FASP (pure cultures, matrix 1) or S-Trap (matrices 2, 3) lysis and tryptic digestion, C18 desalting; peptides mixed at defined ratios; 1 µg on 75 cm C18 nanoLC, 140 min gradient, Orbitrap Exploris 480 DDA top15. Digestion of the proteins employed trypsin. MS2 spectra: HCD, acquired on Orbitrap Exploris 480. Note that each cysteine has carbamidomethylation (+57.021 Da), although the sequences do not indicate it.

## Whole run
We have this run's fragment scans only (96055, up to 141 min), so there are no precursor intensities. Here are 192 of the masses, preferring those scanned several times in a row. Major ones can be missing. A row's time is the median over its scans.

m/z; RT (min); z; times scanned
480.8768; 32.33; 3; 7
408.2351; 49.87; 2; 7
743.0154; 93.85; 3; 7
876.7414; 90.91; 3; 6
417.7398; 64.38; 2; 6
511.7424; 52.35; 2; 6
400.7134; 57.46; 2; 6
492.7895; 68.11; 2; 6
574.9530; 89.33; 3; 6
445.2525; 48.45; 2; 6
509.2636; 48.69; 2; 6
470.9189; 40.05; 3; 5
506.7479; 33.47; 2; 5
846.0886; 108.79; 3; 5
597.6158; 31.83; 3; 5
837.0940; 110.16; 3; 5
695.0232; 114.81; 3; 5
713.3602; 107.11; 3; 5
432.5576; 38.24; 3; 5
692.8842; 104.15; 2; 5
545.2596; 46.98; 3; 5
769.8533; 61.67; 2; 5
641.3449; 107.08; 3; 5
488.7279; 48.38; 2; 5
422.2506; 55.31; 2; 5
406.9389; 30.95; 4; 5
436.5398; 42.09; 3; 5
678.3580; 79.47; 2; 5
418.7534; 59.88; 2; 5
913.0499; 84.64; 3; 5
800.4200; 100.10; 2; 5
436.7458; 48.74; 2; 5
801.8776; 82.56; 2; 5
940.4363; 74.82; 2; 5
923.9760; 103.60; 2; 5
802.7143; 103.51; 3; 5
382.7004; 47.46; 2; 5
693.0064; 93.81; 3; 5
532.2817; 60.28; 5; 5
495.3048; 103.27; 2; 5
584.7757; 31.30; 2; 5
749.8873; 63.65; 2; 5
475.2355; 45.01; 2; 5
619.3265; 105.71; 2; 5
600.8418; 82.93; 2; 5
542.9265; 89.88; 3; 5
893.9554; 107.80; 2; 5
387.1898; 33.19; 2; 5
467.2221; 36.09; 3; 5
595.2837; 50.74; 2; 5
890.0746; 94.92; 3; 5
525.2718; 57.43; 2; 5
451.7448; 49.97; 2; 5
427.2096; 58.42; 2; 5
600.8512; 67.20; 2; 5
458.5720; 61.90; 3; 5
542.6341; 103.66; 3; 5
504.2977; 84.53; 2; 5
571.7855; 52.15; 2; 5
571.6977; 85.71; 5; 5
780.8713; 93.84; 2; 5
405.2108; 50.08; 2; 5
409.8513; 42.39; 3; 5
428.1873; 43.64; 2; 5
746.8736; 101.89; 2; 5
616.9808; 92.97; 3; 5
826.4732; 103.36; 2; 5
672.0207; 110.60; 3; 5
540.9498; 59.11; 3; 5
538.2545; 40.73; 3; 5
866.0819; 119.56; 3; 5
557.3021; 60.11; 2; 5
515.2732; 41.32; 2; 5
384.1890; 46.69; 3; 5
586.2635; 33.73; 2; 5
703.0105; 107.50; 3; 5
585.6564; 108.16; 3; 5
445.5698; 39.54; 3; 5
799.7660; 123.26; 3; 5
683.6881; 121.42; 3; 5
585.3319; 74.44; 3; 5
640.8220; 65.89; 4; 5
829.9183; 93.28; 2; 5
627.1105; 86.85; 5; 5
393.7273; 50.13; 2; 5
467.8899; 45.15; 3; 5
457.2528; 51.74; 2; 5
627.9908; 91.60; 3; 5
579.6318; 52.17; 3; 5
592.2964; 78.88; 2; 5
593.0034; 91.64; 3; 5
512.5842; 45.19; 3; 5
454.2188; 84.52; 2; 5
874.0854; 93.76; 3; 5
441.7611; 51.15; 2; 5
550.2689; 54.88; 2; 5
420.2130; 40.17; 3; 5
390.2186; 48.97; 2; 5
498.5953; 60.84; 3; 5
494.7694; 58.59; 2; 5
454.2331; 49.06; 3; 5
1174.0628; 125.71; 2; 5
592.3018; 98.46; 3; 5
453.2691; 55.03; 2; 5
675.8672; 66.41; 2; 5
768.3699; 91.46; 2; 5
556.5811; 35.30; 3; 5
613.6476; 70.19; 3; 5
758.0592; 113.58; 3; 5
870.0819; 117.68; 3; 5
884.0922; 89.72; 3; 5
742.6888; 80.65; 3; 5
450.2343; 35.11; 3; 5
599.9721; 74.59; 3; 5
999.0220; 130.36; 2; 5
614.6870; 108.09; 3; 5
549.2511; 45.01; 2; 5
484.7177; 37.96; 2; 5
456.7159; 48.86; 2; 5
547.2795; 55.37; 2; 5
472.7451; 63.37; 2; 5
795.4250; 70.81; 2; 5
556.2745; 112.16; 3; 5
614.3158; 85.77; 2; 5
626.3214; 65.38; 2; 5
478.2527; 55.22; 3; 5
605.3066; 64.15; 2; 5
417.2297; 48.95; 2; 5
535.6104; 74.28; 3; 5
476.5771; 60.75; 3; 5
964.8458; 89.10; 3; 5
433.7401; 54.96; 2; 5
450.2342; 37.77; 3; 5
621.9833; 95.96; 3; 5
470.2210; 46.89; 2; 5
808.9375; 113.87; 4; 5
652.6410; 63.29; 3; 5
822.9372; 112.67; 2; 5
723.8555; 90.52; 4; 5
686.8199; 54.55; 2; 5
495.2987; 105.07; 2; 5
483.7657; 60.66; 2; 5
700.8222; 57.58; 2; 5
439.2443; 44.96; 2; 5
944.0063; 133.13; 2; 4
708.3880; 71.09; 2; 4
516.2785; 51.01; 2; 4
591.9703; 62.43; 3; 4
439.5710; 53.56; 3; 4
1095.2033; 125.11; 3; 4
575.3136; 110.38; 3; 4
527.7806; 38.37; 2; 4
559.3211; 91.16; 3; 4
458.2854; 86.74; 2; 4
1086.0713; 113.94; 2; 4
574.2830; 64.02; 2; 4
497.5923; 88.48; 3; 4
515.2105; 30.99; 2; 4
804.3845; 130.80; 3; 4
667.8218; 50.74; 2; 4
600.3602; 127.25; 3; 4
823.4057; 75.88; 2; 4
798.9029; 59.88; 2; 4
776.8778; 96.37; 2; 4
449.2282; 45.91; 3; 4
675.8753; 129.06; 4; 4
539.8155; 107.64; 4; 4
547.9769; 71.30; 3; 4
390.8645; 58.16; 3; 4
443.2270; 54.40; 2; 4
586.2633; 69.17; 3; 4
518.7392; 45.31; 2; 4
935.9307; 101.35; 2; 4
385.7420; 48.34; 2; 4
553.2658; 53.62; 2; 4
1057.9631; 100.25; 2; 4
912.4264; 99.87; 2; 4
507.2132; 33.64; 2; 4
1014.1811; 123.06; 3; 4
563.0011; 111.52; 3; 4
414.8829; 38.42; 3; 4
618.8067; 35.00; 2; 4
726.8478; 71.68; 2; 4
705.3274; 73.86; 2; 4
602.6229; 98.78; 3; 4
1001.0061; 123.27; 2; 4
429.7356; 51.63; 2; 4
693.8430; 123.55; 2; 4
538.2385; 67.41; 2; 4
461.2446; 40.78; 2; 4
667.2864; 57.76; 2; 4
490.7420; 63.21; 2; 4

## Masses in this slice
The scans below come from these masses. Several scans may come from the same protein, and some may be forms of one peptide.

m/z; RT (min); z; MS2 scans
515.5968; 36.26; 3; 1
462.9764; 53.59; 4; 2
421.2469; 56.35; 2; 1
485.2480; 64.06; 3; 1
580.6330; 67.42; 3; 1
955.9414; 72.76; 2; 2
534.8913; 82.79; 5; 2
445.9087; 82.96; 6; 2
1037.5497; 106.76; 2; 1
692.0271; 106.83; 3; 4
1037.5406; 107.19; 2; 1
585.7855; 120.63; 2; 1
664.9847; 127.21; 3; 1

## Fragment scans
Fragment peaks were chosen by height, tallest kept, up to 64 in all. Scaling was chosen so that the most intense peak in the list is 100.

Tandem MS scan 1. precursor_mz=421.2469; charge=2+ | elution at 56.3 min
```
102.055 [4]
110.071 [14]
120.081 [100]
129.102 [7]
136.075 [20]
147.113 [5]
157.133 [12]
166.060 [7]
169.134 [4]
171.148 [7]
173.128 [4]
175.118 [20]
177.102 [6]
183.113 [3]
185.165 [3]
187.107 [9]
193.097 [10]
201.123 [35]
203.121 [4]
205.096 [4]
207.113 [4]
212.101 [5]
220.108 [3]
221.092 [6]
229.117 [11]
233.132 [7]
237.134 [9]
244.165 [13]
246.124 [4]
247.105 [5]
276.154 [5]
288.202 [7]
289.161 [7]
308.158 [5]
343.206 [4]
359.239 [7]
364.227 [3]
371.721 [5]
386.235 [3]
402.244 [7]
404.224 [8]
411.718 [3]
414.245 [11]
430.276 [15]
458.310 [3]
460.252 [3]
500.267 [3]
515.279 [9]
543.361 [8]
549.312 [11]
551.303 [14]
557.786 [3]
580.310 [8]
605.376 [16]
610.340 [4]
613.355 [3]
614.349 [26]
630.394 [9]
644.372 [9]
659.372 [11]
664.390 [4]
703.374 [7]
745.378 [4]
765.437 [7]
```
Likeliest peptide: NPSLAALR
Confidence in the match: fairly high, 90%
Peaks accounted for:
```
102.055 [4] ?
110.071 [14] ?
120.081 [100] ?
129.102 [7] ?
136.075 [20] ?
147.113 [5] ?
157.133 [12] ?
166.060 [7] ?
169.134 [4] ?
171.148 [7] ?
173.128 [4] ?
175.118 [20] y1+
177.102 [6] ?
183.113 [3] ?
185.165 [3] ?
187.107 [9] ?
193.097 [10] ?
201.123 [35] ?
203.121 [4] ?
205.096 [4] ?
207.113 [4] ?
212.101 [5] b2+
220.108 [3] ?
221.092 [6] ?
229.117 [11] ?
233.132 [7] ?
237.134 [9] ?
244.165 [13] ?
246.124 [4] ?
247.105 [5] ?
276.154 [5] ?
288.202 [7] y2+
289.161 [7] ?
308.158 [5] ?
343.206 [4] ?
359.239 [7] y3+
364.227 [3] y7++
371.721 [5] ?
386.235 [3] ?
402.244 [7] ?
404.224 [8] ?
411.718 [3] ?
414.245 [11] ?
430.276 [15] y4+
458.310 [3] ?
460.252 [3] ?
500.267 [3] ?
515.279 [9] ?
543.361 [8] y5+
549.312 [11] ?
551.303 [14] ?
557.786 [3] ?
580.310 [8] ?
605.376 [16] ?
610.340 [4] ?
613.355 [3] ?
614.349 [26] ?
630.394 [9] y6+
644.372 [9] ?
659.372 [11] ?
664.390 [4] ?
703.374 [7] ?
745.378 [4] ?
765.437 [7] ?
```
Looks chimeric with: FGYETLHAAPR (3+), giving 205.096 = b2+, 343.206 = y3+, 414.245 = y4+, 551.303 = y5+, 664.390 = y6+, 765.437 = y7+

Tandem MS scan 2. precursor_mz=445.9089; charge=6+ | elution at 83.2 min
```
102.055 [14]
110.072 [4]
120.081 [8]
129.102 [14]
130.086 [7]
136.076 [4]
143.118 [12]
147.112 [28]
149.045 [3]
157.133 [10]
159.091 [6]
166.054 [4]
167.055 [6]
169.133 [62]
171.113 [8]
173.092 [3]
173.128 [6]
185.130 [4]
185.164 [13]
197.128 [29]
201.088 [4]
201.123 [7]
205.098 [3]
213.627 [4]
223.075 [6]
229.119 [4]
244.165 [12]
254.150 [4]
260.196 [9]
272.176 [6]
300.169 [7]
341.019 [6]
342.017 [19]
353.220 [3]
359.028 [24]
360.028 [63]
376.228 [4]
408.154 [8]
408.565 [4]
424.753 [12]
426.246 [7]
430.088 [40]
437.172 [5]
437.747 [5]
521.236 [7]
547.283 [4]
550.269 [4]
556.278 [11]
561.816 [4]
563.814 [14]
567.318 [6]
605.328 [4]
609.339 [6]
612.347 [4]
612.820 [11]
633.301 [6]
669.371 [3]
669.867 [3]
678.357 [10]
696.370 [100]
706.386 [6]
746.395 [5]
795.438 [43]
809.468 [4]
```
Likeliest peptide: LDYRPVHTELIAEGIDPHKIEPK
Confidence in the match: fairly high, 90%
Peaks accounted for:
```
102.055 [14] imm. E
110.072 [4] imm. H
120.081 [8] ?
129.102 [14] y1-H2O+
130.086 [7] y1-NH3+
136.076 [4] imm. Y
143.118 [12] ?
147.112 [28] y1+
149.045 [3] ?
157.133 [10] ?
159.091 [6] ?
166.054 [4] ?
167.055 [6] ?
169.133 [62] ?
171.113 [8] ?
173.092 [3] ?
173.128 [6] ?
185.130 [4] ?
185.164 [13] ?
197.128 [29] ?
201.088 [4] ?
201.123 [7] a2+
205.098 [3] ?
213.627 [4] ?
223.075 [6] ?
229.119 [4] b2+
244.165 [12] y2+
254.150 [4] ?
260.196 [9] ?
272.176 [6] ?
300.169 [7] ?
341.019 [6] ?
342.017 [19] ?
353.220 [3] ?
359.028 [24] ?
360.028 [63] ?
376.228 [4] y6++
408.154 [8] ?
408.565 [4] ?
424.753 [12] y7++
426.246 [7] ?
430.088 [40] ?
437.172 [5] ?
437.747 [5] ?
521.236 [7] ?
547.283 [4] ?
550.269 [4] ?
556.278 [11] b9++
561.816 [4] ?
563.814 [14] ?
567.318 [6] y10++
605.328 [4] ?
609.339 [6] ?
612.347 [4] ?
612.820 [11] b10++
633.301 [6] ?
669.371 [3] ?
669.867 [3] ?
678.357 [10] ?
696.370 [100] b12-NH3++
706.386 [6] ?
746.395 [5] ?
795.438 [43] ?
809.468 [4] ?
```

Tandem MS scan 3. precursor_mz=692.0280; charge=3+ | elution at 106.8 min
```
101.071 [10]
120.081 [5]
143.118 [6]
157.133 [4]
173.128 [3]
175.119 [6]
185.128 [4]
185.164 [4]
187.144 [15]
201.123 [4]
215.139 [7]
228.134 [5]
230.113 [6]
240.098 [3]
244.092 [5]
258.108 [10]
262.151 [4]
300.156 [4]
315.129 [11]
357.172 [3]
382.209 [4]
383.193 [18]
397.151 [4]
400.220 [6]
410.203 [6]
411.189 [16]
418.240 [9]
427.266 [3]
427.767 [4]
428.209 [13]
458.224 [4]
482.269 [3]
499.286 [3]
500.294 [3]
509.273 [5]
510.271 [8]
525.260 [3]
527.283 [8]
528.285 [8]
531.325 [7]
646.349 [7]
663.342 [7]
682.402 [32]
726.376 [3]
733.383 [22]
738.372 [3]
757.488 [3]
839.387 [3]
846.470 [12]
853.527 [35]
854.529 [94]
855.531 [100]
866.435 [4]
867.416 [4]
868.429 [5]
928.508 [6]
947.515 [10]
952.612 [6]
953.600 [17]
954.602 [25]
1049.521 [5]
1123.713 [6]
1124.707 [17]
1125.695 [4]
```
Likeliest peptide: TLNELGGLSNQTLSDIGVSR
Confidence in the match: high, 99%
Peaks accounted for:
```
101.071 [10] imm. Q
120.081 [5] ?
143.118 [6] ?
157.133 [4] ?
173.128 [3] ?
175.119 [6] y1+
185.128 [4] ?
185.164 [4] ?
187.144 [15] a2+
201.123 [4] ?
215.139 [7] b2+
228.134 [5] ?
230.113 [6] ?
240.098 [3] ?
244.092 [5] ?
258.108 [10] ?
262.151 [4] y2+
300.156 [4] ?
315.129 [11] ?
357.172 [3] ?
382.209 [4] ?
383.193 [18] ?
397.151 [4] ?
400.220 [6] ?
410.203 [6] ?
411.189 [16] ?
418.240 [9] y4+
427.266 [3] ?
427.767 [4] ?
428.209 [13] ?
458.224 [4] b4+
482.269 [3] ?
499.286 [3] ?
500.294 [3] ?
509.273 [5] ?
510.271 [8] ?
525.260 [3] ?
527.283 [8] ?
528.285 [8] ?
531.325 [7] y5+
646.349 [7] y6+
663.342 [7] ?
682.402 [32] ?
726.376 [3] ?
733.383 [22] y7+
738.372 [3] ?
757.488 [3] ?
839.387 [3] ?
846.470 [12] y8+
853.527 [35] ?
854.529 [94] ?
855.531 [100] ?
866.435 [4] ?
867.416 [4] ?
868.429 [5] ?
928.508 [6] ?
947.515 [10] y9+
952.612 [6] ?
953.600 [17] ?
954.602 [25] ?
1049.521 [5] ?
1123.713 [6] ?
1124.707 [17] ?
1125.695 [4] ?
```

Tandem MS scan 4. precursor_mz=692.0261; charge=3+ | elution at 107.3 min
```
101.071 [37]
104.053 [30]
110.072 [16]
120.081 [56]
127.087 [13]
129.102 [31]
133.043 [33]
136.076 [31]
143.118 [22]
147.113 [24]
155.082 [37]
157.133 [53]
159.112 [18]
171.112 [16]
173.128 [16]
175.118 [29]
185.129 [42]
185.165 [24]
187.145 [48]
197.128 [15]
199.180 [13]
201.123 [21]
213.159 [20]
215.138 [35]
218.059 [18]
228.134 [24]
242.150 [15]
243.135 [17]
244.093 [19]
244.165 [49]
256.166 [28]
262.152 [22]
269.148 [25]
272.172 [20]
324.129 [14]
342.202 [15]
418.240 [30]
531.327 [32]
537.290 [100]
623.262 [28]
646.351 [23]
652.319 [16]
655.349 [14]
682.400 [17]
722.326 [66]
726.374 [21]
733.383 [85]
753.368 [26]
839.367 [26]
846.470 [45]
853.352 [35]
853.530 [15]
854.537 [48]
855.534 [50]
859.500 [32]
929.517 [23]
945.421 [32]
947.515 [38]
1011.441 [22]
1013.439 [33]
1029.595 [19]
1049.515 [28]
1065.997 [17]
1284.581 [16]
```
Same precursor as scan 3 and at about the same time. The peaks in common include that scan's y1+, y2+, y4+, y5+, y6+, y7+, y8+ and y9+.
Likeliest peptide: TLNELGGLSNQTLSDIGVSR
Confidence in the match: fairly high, 90%
Peaks accounted for:
```
101.071 [37] imm. Q
104.053 [30] ?
110.072 [16] ?
120.081 [56] ?
127.087 [13] ?
129.102 [31] ?
133.043 [33] ?
136.076 [31] ?
143.118 [22] ?
147.113 [24] ?
155.082 [37] ?
157.133 [53] ?
159.112 [18] ?
171.112 [16] ?
173.128 [16] ?
175.118 [29] y1+
185.129 [42] ?
185.165 [24] ?
187.145 [48] a2+
197.128 [15] b2-H2O+
199.180 [13] ?
201.123 [21] ?
213.159 [20] ?
215.138 [35] b2+
218.059 [18] ?
228.134 [24] int(LGG)
242.150 [15] ?
243.135 [17] ?
244.093 [19] ?
244.165 [49] ?
256.166 [28] ?
262.152 [22] y2+
269.148 [25] ?
272.172 [20] ?
324.129 [14] ?
342.202 [15] ?
418.240 [30] y4+
531.327 [32] y5+
537.290 [100] ?
623.262 [28] ?
646.351 [23] y6+
652.319 [16] ?
655.349 [14] ?
682.400 [17] ?
722.326 [66] ?
726.374 [21] ?
733.383 [85] y7+
753.368 [26] ?
839.367 [26] ?
846.470 [45] y8+
853.352 [35] ?
853.530 [15] ?
854.537 [48] ?
855.534 [50] ?
859.500 [32] ?
929.517 [23] y9-H2O+
945.421 [32] ?
947.515 [38] y9+
1011.441 [22] ?
1013.439 [33] ?
1029.595 [19] ?
1049.515 [28] ?
1065.997 [17] ?
1284.581 [16] ?
```
Looks chimeric with: DAHPMAVMCGCVGALSAFYHDSTDITDPHQR (5+), giving 324.129 = b3+, 537.290 = y4+, 623.262 = b6+, 652.319 = y5+, 722.326 = b7+, 753.368 = y6+, 1284.581 = y11+

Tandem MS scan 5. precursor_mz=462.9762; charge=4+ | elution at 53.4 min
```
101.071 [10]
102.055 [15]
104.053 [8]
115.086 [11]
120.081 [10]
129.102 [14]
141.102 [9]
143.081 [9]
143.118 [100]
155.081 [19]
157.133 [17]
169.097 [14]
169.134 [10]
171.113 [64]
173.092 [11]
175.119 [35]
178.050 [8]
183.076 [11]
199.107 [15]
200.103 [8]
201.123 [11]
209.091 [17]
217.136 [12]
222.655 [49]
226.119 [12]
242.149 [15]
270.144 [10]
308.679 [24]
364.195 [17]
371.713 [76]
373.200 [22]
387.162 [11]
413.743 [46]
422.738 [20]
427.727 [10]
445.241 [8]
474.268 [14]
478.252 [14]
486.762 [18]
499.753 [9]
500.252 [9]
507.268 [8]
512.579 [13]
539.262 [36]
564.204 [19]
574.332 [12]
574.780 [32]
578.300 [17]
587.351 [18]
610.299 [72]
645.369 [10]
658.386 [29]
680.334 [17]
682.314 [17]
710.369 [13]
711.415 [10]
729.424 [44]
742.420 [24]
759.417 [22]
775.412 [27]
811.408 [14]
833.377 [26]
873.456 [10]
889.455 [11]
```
Likeliest peptide: none found

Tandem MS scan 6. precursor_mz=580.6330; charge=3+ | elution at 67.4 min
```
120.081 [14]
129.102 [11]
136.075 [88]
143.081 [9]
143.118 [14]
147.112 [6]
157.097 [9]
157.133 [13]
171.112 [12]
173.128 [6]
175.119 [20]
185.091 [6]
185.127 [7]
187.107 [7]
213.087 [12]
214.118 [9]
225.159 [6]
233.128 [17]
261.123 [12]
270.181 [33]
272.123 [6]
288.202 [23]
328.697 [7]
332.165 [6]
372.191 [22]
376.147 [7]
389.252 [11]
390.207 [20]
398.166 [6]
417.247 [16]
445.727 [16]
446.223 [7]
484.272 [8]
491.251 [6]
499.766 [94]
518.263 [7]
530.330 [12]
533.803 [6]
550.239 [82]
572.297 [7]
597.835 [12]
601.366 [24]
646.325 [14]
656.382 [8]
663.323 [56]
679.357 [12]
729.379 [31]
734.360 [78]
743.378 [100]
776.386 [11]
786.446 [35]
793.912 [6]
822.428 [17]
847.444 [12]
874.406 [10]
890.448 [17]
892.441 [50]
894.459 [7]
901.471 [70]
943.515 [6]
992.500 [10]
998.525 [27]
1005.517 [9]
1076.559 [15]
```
Likeliest peptide: no peptide assigned
A peptide near this m/z would explain some peaks: VTDKGVEYLAICSQR (3+), giving 175.119 = y1+, 390.207 = y3+, 550.239 = y4+, 663.323 = y5+, 729.379 = b7+, 734.360 = y6+, 847.444 = y7+, 892.441 = b8+, 1076.559 = b10+

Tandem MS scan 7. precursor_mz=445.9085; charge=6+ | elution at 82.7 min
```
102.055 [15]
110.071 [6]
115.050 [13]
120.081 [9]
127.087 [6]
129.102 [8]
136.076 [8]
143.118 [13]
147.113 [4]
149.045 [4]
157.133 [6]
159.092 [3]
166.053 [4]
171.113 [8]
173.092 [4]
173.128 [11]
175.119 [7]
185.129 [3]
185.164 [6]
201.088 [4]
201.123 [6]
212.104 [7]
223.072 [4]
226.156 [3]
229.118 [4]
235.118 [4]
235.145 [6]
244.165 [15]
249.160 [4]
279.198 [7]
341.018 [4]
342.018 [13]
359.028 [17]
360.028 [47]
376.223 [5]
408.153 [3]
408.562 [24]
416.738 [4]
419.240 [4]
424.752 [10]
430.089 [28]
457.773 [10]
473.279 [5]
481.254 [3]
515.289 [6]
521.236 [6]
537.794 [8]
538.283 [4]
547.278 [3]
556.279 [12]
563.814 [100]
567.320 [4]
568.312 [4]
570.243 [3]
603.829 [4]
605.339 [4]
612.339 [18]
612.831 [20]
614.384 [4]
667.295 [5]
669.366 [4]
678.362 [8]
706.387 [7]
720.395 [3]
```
The same precursor as scan 2 and at about the same time. The peaks in common include that scan's b2+, b9++, b10++, y1+, y2+, y6++, y7++ and y10++.
Likeliest peptide: LDYRPVHTELIAEGIDPHKIEPK
Confidence in the match: fairly high, 90%
Peaks accounted for:
```
102.055 [15] imm. E
110.071 [6] imm. H
115.050 [13] ?
120.081 [9] ?
127.087 [6] ?
129.102 [8] y1-H2O+
136.076 [8] imm. Y
143.118 [13] ?
147.113 [4] y1+
149.045 [4] ?
157.133 [6] ?
159.092 [3] ?
166.053 [4] ?
171.113 [8] ?
173.092 [4] ?
173.128 [11] ?
175.119 [7] ?
185.129 [3] ?
185.164 [6] ?
201.088 [4] ?
201.123 [6] a2+
212.104 [7] ?
223.072 [4] ?
226.156 [3] y2-H2O+
229.118 [4] b2+
235.118 [4] ?
235.145 [6] ?
244.165 [15] y2+
249.160 [4] ?
279.198 [7] ?
341.018 [4] ?
342.018 [13] ?
359.028 [17] ?
360.028 [47] ?
376.223 [5] y6++
408.153 [3] ?
408.562 [24] ?
416.738 [4] ?
419.240 [4] ?
424.752 [10] y7++
430.089 [28] ?
457.773 [10] ?
473.279 [5] ?
481.254 [3] ?
515.289 [6] ?
521.236 [6] ?
537.794 [8] ?
538.283 [4] ?
547.278 [3] b9-H2O++
556.279 [12] b9++
563.814 [100] ?
567.320 [4] y10++
568.312 [4] ?
570.243 [3] ?
603.829 [4] b10-H2O++
605.339 [4] ?
612.339 [18] ?
612.831 [20] b10++
614.384 [4] y5+
667.295 [5] ?
669.366 [4] b11++
678.362 [8] ?
706.387 [7] ?
720.395 [3] ?
```

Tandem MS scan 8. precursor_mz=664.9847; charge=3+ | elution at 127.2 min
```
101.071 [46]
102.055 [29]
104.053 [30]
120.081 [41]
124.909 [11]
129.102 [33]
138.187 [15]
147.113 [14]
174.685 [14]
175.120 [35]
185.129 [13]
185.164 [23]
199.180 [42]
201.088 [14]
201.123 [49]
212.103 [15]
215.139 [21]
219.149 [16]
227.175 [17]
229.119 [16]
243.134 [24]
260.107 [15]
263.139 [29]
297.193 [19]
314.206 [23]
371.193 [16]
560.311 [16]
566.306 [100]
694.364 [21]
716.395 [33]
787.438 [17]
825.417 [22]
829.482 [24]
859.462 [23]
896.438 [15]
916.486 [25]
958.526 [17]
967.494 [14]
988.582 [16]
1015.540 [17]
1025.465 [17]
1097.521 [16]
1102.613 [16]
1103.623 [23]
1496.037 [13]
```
Likeliest peptide: unidentified

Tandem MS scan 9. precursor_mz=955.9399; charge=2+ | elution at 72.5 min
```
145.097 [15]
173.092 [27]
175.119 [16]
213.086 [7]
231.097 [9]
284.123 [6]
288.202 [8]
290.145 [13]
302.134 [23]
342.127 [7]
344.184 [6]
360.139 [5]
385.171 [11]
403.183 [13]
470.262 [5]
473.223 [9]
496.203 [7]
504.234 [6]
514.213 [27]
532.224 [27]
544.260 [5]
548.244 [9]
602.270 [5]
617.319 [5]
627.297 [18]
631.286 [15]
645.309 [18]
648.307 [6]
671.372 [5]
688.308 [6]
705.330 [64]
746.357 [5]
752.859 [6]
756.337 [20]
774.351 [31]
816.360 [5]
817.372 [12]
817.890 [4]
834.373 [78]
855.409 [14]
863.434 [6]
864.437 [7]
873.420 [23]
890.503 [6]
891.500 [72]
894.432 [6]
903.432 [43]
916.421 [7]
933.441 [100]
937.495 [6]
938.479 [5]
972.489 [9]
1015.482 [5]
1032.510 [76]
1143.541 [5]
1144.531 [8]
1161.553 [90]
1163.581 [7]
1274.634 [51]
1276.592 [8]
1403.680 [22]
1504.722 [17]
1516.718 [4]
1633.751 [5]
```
Likeliest peptide: unidentified

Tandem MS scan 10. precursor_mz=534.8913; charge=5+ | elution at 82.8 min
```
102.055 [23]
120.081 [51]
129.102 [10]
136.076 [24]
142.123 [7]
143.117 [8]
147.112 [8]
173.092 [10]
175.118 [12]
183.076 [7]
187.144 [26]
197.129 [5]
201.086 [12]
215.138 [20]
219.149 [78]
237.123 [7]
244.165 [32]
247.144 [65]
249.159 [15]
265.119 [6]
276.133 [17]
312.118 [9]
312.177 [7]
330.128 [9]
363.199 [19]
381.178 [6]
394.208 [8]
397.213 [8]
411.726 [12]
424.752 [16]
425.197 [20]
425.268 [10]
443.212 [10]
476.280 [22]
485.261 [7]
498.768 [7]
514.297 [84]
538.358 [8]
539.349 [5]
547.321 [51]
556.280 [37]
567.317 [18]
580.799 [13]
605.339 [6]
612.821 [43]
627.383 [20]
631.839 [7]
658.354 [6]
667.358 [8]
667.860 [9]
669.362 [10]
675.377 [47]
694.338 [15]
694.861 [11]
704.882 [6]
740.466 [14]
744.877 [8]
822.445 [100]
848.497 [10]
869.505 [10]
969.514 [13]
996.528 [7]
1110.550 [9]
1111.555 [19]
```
Same neutral mass as scan 2, at another charge and at about the same time. Shared peaks include scan 2's b9++, b10++, y1+, y2+, y7++ and y10++.
Likeliest peptide: LDYRPVHTELIAEGIDPHKIEPK
Confidence in the match: fairly high, 90%
Peaks accounted for:
```
102.055 [23] imm. E
120.081 [51] ?
129.102 [10] y1-H2O+
136.076 [24] imm. Y
142.123 [7] ?
143.117 [8] ?
147.112 [8] y1+
173.092 [10] ?
175.118 [12] ?
183.076 [7] ?
187.144 [26] ?
197.129 [5] ?
201.086 [12] ?
215.138 [20] ?
219.149 [78] ?
237.123 [7] ?
244.165 [32] y2+
247.144 [65] ?
249.159 [15] ?
265.119 [6] ?
276.133 [17] ?
312.118 [9] ?
312.177 [7] ?
330.128 [9] ?
363.199 [19] ?
381.178 [6] ?
394.208 [8] ?
397.213 [8] ?
411.726 [12] ?
424.752 [16] y7++
425.197 [20] ?
425.268 [10] ?
443.212 [10] ?
476.280 [22] ?
485.261 [7] ?
498.768 [7] ?
514.297 [84] ?
538.358 [8] ?
539.349 [5] ?
547.321 [51] ?
556.280 [37] b9++
567.317 [18] y10++
580.799 [13] ?
605.339 [6] int(PHKIE)
612.821 [43] b10++
627.383 [20] ?
631.839 [7] y11++
658.354 [6] y12-H2O++
667.358 [8] y12++
667.860 [9] y12++ M+1
669.362 [10] b11++
675.377 [47] ?
694.338 [15] ?
694.861 [11] ?
704.882 [6] b12++
740.466 [14] ?
744.877 [8] ?
822.445 [100] ?
848.497 [10] y7+
869.505 [10] ?
969.514 [13] ?
996.528 [7] ?
1110.550 [9] ?
1111.555 [19] b9+
```

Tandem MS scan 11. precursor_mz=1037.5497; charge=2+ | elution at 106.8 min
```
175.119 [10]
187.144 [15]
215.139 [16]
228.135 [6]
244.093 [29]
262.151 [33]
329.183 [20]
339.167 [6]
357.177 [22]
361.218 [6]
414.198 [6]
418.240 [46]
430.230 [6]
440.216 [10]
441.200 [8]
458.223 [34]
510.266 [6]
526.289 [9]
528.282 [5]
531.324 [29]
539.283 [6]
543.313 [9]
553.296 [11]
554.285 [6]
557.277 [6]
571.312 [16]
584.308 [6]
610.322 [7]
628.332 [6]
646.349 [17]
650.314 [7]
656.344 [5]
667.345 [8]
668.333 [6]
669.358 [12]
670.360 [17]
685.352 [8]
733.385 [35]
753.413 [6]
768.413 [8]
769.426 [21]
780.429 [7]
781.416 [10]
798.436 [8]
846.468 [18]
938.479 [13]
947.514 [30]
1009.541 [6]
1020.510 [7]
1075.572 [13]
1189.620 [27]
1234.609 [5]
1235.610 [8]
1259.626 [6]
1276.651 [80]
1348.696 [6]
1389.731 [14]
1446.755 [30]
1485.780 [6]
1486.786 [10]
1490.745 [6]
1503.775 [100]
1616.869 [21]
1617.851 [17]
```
Same neutral mass as scan 3, at another charge and at about the same time. Shared peaks include scan 3's y1+, y2+, y4+, y5+, y6+, y7+, y8+ and y9+.
Likeliest peptide: TLNELGGLSNQTLSDIGVSR
Confidence in the match: fairly high, 90%
Peaks accounted for:
```
175.119 [10] y1+
187.144 [15] a2+
215.139 [16] b2+
228.135 [6] int(LN)
244.093 [29] int(NE)
262.151 [33] y2+
329.183 [20] b3+
339.167 [6] int(LNE-H2O)
357.177 [22] int(LNE)
361.218 [6] y3+
414.198 [6] int(NELG)
418.240 [46] y4+
430.230 [6] a4+
440.216 [10] b4-H2O+
441.200 [8] b4-NH3+
458.223 [34] b4+
510.266 [6] ?
526.289 [9] ?
528.282 [5] ?
531.324 [29] y5+
539.283 [6] ?
543.313 [9] a5+
553.296 [11] b5-H2O+
554.285 [6] b5-NH3+
557.277 [6] ?
571.312 [16] b5+
584.308 [6] ?
610.322 [7] b6-H2O+
628.332 [6] b6+
646.349 [17] y6+
650.314 [7] ?
656.344 [5] ?
667.345 [8] b7-H2O+
668.333 [6] b7-NH3+
669.358 [12] ?
670.360 [17] ?
685.352 [8] b7+
733.385 [35] y7+
753.413 [6] ?
768.413 [8] ?
769.426 [21] ?
780.429 [7] b8-H2O+
781.416 [10] b8-NH3+
798.436 [8] b8+
846.468 [18] y8+
938.479 [13] ?
947.514 [30] y9+
1009.541 [6] ?
1020.510 [7] ?
1075.572 [13] y10+
1189.620 [27] y11+
1234.609 [5] ?
1235.610 [8] ?
1259.626 [6] y12-NH3+
1276.651 [80] y12+
1348.696 [6] ?
1389.731 [14] y13+
1446.755 [30] y14+
1485.780 [6] y15-H2O+
1486.786 [10] ?
1490.745 [6] ?
1503.775 [100] y15+
1616.869 [21] y16+
1617.851 [17] ?
```

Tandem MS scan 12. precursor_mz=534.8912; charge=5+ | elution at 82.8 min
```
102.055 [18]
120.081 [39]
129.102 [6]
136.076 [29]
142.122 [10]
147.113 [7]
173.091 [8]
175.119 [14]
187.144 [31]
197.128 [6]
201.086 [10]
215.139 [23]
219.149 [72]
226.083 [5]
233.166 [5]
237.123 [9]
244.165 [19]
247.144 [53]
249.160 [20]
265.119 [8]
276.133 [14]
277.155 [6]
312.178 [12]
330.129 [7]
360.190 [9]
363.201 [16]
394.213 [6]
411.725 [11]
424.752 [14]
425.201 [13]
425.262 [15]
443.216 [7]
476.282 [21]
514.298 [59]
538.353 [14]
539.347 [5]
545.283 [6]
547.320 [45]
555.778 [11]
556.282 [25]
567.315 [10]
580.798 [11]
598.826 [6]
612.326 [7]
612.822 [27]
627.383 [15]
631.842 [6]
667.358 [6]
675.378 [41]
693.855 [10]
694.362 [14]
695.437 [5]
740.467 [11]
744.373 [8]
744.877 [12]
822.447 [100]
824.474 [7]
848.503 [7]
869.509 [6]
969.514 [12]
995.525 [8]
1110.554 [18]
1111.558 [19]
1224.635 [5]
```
Same precursor as scan 10 and at about the same time. Recurring here: that scan's b10++, y1+, y2+, y7+, y7++, y10++, y11++ and y12++.
Likeliest peptide: LDYRPVHTELIAEGIDPHKIEPK
Confidence in the match: fairly high, 90%
Peaks accounted for:
```
102.055 [18] imm. E
120.081 [39] ?
129.102 [6] y1-H2O+
136.076 [29] imm. Y
142.122 [10] ?
147.113 [7] y1+
173.091 [8] ?
175.119 [14] ?
187.144 [31] ?
197.128 [6] ?
201.086 [10] ?
215.139 [23] ?
219.149 [72] ?
226.083 [5] ?
233.166 [5] ?
237.123 [9] ?
244.165 [19] y2+
247.144 [53] ?
249.160 [20] ?
265.119 [8] ?
276.133 [14] ?
277.155 [6] ?
312.178 [12] ?
330.129 [7] ?
360.190 [9] ?
363.201 [16] ?
394.213 [6] ?
411.725 [11] ?
424.752 [14] y7++
425.201 [13] ?
425.262 [15] ?
443.216 [7] ?
476.282 [21] ?
514.298 [59] ?
538.353 [14] ?
539.347 [5] ?
545.283 [6] ?
547.320 [45] ?
555.778 [11] ?
556.282 [25] b9++
567.315 [10] y10++
580.798 [11] ?
598.826 [6] ?
612.326 [7] ?
612.822 [27] b10++
627.383 [15] ?
631.842 [6] y11++
667.358 [6] y12++
675.378 [41] ?
693.855 [10] ?
694.362 [14] ?
695.437 [5] ?
740.467 [11] ?
744.373 [8] ?
744.877 [12] ?
822.447 [100] ?
824.474 [7] ?
848.503 [7] y7+
869.509 [6] ?
969.514 [12] ?
995.525 [8] ?
1110.554 [18] ?
1111.558 [19] b9+
1224.635 [5] b10+
```

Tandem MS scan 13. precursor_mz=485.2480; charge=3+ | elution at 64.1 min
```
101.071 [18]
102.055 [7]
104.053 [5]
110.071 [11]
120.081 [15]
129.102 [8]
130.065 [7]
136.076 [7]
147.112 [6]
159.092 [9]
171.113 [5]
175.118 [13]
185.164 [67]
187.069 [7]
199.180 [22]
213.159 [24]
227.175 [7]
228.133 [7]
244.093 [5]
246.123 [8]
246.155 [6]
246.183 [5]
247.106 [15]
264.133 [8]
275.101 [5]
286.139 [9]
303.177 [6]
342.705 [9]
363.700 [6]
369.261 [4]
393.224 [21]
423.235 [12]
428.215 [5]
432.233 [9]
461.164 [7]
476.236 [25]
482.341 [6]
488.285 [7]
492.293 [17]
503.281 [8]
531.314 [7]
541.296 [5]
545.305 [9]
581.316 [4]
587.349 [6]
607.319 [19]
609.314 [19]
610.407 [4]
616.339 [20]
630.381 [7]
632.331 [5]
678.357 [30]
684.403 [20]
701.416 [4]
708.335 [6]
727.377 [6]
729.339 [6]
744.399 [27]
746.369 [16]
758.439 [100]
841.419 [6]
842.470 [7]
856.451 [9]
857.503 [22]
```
Likeliest peptide: HTLAWVNEAGEVK
Confidence in the match: fairly high, 85%
Peaks accounted for:
```
101.071 [18] ?
102.055 [7] imm. E
104.053 [5] ?
110.071 [11] imm. H
120.081 [15] ?
129.102 [8] y1-H2O+
130.065 [7] ?
136.076 [7] ?
147.112 [6] y1+
159.092 [9] imm. W
171.113 [5] ?
175.118 [13] ?
185.164 [67] ?
187.069 [7] ?
199.180 [22] ?
213.159 [24] ?
227.175 [7] ?
228.133 [7] ?
244.093 [5] ?
246.123 [8] ?
246.155 [6] ?
246.183 [5] y2+
247.106 [15] ?
264.133 [8] ?
275.101 [5] ?
286.139 [9] ?
303.177 [6] ?
342.705 [9] ?
363.700 [6] ?
369.261 [4] ?
393.224 [21] ?
423.235 [12] b4+
428.215 [5] ?
432.233 [9] ?
461.164 [7] ?
476.236 [25] b8++
482.341 [6] ?
488.285 [7] ?
492.293 [17] ?
503.281 [8] y5+
531.314 [7] ?
541.296 [5] ?
545.305 [9] ?
581.316 [4] a5+
587.349 [6] ?
607.319 [19] ?
609.314 [19] b5+
610.407 [4] ?
616.339 [20] ?
630.381 [7] ?
632.331 [5] y6+
678.357 [30] ?
684.403 [20] ?
701.416 [4] ?
708.335 [6] ?
727.377 [6] parent++
729.339 [6] y7-NH3+
744.399 [27] ?
746.369 [16] y7+
758.439 [100] ?
841.419 [6] ?
842.470 [7] ?
856.451 [9] ?
857.503 [22] ?
```
Looks chimeric with: QYADVFAR (2+), giving 175.118 = y1+, 246.155 = y2+, 393.224 = y3+, 492.293 = y4+, 607.319 = y5+, 678.357 = y6+, 841.419 = y7+

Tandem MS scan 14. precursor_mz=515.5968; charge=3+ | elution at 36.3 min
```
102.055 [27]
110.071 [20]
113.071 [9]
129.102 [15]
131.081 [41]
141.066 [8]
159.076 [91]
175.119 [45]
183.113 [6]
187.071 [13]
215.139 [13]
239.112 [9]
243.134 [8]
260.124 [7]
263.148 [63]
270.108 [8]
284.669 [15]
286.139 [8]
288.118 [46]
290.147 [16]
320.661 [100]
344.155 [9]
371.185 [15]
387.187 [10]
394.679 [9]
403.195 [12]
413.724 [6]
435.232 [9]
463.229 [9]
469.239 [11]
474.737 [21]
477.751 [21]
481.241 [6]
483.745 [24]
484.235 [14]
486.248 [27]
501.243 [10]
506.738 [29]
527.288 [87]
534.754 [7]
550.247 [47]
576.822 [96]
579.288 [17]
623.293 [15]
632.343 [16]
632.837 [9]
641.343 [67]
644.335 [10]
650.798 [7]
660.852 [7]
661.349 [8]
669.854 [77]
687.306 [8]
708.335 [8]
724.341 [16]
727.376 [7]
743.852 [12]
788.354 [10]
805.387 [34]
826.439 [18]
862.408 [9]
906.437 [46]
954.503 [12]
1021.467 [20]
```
Likeliest peptide: no reliable match
A peptide near this m/z would explain some peaks: RRPDDTPETMTAR (3+), giving 175.119 = y1+, 579.288 = y5+, 708.335 = y6+, 805.387 = y7+, 906.437 = y8+, 1021.467 = y9+

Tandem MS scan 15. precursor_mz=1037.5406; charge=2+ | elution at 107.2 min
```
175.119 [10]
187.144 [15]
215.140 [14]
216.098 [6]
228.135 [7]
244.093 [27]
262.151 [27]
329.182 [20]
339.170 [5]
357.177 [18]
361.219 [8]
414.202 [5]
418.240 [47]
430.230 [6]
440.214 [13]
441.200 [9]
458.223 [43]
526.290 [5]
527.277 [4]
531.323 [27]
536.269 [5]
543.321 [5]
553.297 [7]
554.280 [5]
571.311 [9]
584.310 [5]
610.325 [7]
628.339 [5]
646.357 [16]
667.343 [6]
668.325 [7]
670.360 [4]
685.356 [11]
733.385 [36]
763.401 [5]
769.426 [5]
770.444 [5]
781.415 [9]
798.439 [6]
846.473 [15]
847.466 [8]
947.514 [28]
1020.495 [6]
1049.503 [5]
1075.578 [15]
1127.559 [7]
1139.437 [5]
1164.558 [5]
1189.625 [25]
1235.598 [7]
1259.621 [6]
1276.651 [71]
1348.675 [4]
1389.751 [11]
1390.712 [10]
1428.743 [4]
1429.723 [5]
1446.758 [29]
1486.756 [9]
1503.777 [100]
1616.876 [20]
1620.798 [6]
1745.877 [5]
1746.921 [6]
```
The same neutral mass as scan 3, at another charge and at about the same time. Shared peaks include that scan's y1+, y2+, y4+, y5+, y6+, y7+, y8+ and y9+.
Likeliest peptide: TLNELGGLSNQTLSDIGVSR
Confidence in the match: high, 99%
Peaks accounted for:
```
175.119 [10] y1+
187.144 [15] a2+
215.140 [14] b2+
216.098 [6] int(NE-CO)
228.135 [7] int(LN)
244.093 [27] int(NE)
262.151 [27] y2+
329.182 [20] b3+
339.170 [5] int(LNE-H2O)
357.177 [18] int(LNE)
361.219 [8] y3+
414.202 [5] int(NELG)
418.240 [47] y4+
430.230 [6] a4+
440.214 [13] b4-H2O+
441.200 [9] b4-NH3+
458.223 [43] b4+
526.290 [5] ?
527.277 [4] ?
531.323 [27] y5+
536.269 [5] ?
543.321 [5] ?
553.297 [7] b5-H2O+
554.280 [5] b5-NH3+
571.311 [9] b5+
584.310 [5] ?
610.325 [7] b6-H2O+
628.339 [5] b6+
646.357 [16] y6+
667.343 [6] b7-H2O+
668.325 [7] b7-NH3+
670.360 [4] ?
685.356 [11] b7+
733.385 [36] y7+
763.401 [5] ?
769.426 [5] ?
770.444 [5] a8+
781.415 [9] b8-NH3+
798.439 [6] b8+
846.473 [15] y8+
847.466 [8] ?
947.514 [28] y9+
1020.495 [6] ?
1049.503 [5] ?
1075.578 [15] y10+
1127.559 [7] b11+
1139.437 [5] ?
1164.558 [5] ?
1189.625 [25] y11+
1235.598 [7] ?
1259.621 [6] y12-NH3+
1276.651 [71] y12+
1348.675 [4] ?
1389.751 [11] y13+
1390.712 [10] ?
1428.743 [4] b14+
1429.723 [5] y14-NH3+
1446.758 [29] y14+
1486.756 [9] y15-NH3+
1503.777 [100] y15+
1616.876 [20] y16+
1620.798 [6] ?
1745.877 [5] y17+
1746.921 [6] ?
```

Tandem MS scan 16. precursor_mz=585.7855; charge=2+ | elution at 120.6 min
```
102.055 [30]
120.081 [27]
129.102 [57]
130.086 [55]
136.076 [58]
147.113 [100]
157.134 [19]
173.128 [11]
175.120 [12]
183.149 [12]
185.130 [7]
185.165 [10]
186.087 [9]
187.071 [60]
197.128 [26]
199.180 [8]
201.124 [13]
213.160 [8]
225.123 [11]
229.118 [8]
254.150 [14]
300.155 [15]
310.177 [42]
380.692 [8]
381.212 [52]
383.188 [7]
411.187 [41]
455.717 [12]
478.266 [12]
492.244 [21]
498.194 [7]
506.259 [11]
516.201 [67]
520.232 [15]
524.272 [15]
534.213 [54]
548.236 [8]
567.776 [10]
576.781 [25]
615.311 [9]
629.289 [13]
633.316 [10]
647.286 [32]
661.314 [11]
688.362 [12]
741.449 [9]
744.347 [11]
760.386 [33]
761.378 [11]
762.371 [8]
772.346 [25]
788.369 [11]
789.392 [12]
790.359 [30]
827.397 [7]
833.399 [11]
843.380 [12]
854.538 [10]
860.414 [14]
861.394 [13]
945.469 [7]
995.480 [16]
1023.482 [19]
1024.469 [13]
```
Likeliest peptide: [Acetyl]-DNLYIEAYK
Confidence in the match: low, 40%
Peaks accounted for:
```
102.055 [30] imm. E
120.081 [27] ?
129.102 [57] y1-H2O+
130.086 [55] y1-NH3+
136.076 [58] imm. Y
147.113 [100] y1+
157.134 [19] ?
173.128 [11] ?
175.120 [12] ?
183.149 [12] ?
185.130 [7] ?
185.165 [10] ?
186.087 [9] ?
187.071 [60] ?
197.128 [26] ?
199.180 [8] ?
201.124 [13] ?
213.160 [8] ?
225.123 [11] ?
229.118 [8] ?
254.150 [14] ?
300.155 [15] ?
310.177 [42] y2+
380.692 [8] ?
381.212 [52] y3+
383.188 [7] ?
411.187 [41] ?
455.717 [12] ?
478.266 [12] ?
492.244 [21] y4-H2O+
498.194 [7] ?
506.259 [11] ?
516.201 [67] ?
520.232 [15] ?
524.272 [15] ?
534.213 [54] ?
548.236 [8] b4+
567.776 [10] ?
576.781 [25] parent-H2O++
615.311 [9] ?
629.289 [13] ?
633.316 [10] ?
647.286 [32] ?
661.314 [11] b5+
688.362 [12] ?
741.449 [9] ?
744.347 [11] ?
760.386 [33] ?
761.378 [11] ?
762.371 [8] ?
772.346 [25] b6-H2O+
788.369 [11] ?
789.392 [12] ?
790.359 [30] b6+
827.397 [7] ?
833.399 [11] a7+
843.380 [12] b7-H2O+
854.538 [10] ?
860.414 [14] ?
861.394 [13] b7+
945.469 [7] ?
995.480 [16] ?
1023.482 [19] ?
1024.469 [13] b8+
```

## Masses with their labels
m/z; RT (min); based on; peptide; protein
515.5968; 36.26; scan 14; no label; -
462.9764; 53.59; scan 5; no label; -
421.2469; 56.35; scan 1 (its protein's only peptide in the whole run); NPSLAALR; Uncharacterized protein (Q1M5E4) (rests on one peptide)
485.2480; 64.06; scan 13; HTLAWVNEAGEVK; sdhA
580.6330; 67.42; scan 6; no label; -
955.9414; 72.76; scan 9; no label; -
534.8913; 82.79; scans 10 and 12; LDYRPVHTELIAEGIDPHKIEPK; sdhA
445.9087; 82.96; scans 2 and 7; LDYRPVHTELIAEGIDPHKIEPK; sdhA
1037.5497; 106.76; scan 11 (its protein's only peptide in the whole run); TLNELGGLSNQTLSDIGVSR; DUF1127 domain-containing protein (A0A2K9Z1K9) (rests on one peptide)
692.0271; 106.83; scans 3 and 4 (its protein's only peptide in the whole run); TLNELGGLSNQTLSDIGVSR; DUF1127 domain-containing protein (A0A2K9Z1K9) (rests on one peptide)
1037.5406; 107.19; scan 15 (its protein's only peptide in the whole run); TLNELGGLSNQTLSDIGVSR; DUF1127 domain-containing protein (A0A2K9Z1K9) (rests on one peptide)
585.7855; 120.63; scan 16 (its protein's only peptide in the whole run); [Acetyl]-DNLYIEAYK (only a guess); DNA mismatch repair protein MutS (A0A6I0M3Z1), if the peptide is right (rests on one peptide)
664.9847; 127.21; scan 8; no label; -

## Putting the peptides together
- Scans 2, 7, 10, 12 and 13: 2 peptides of Succinate dehydrogenase flavoprotein subunit (sdhA, Q1MAV5, Rhizobium johnstonii). These scans cover residues 574-609 of its 613 residues.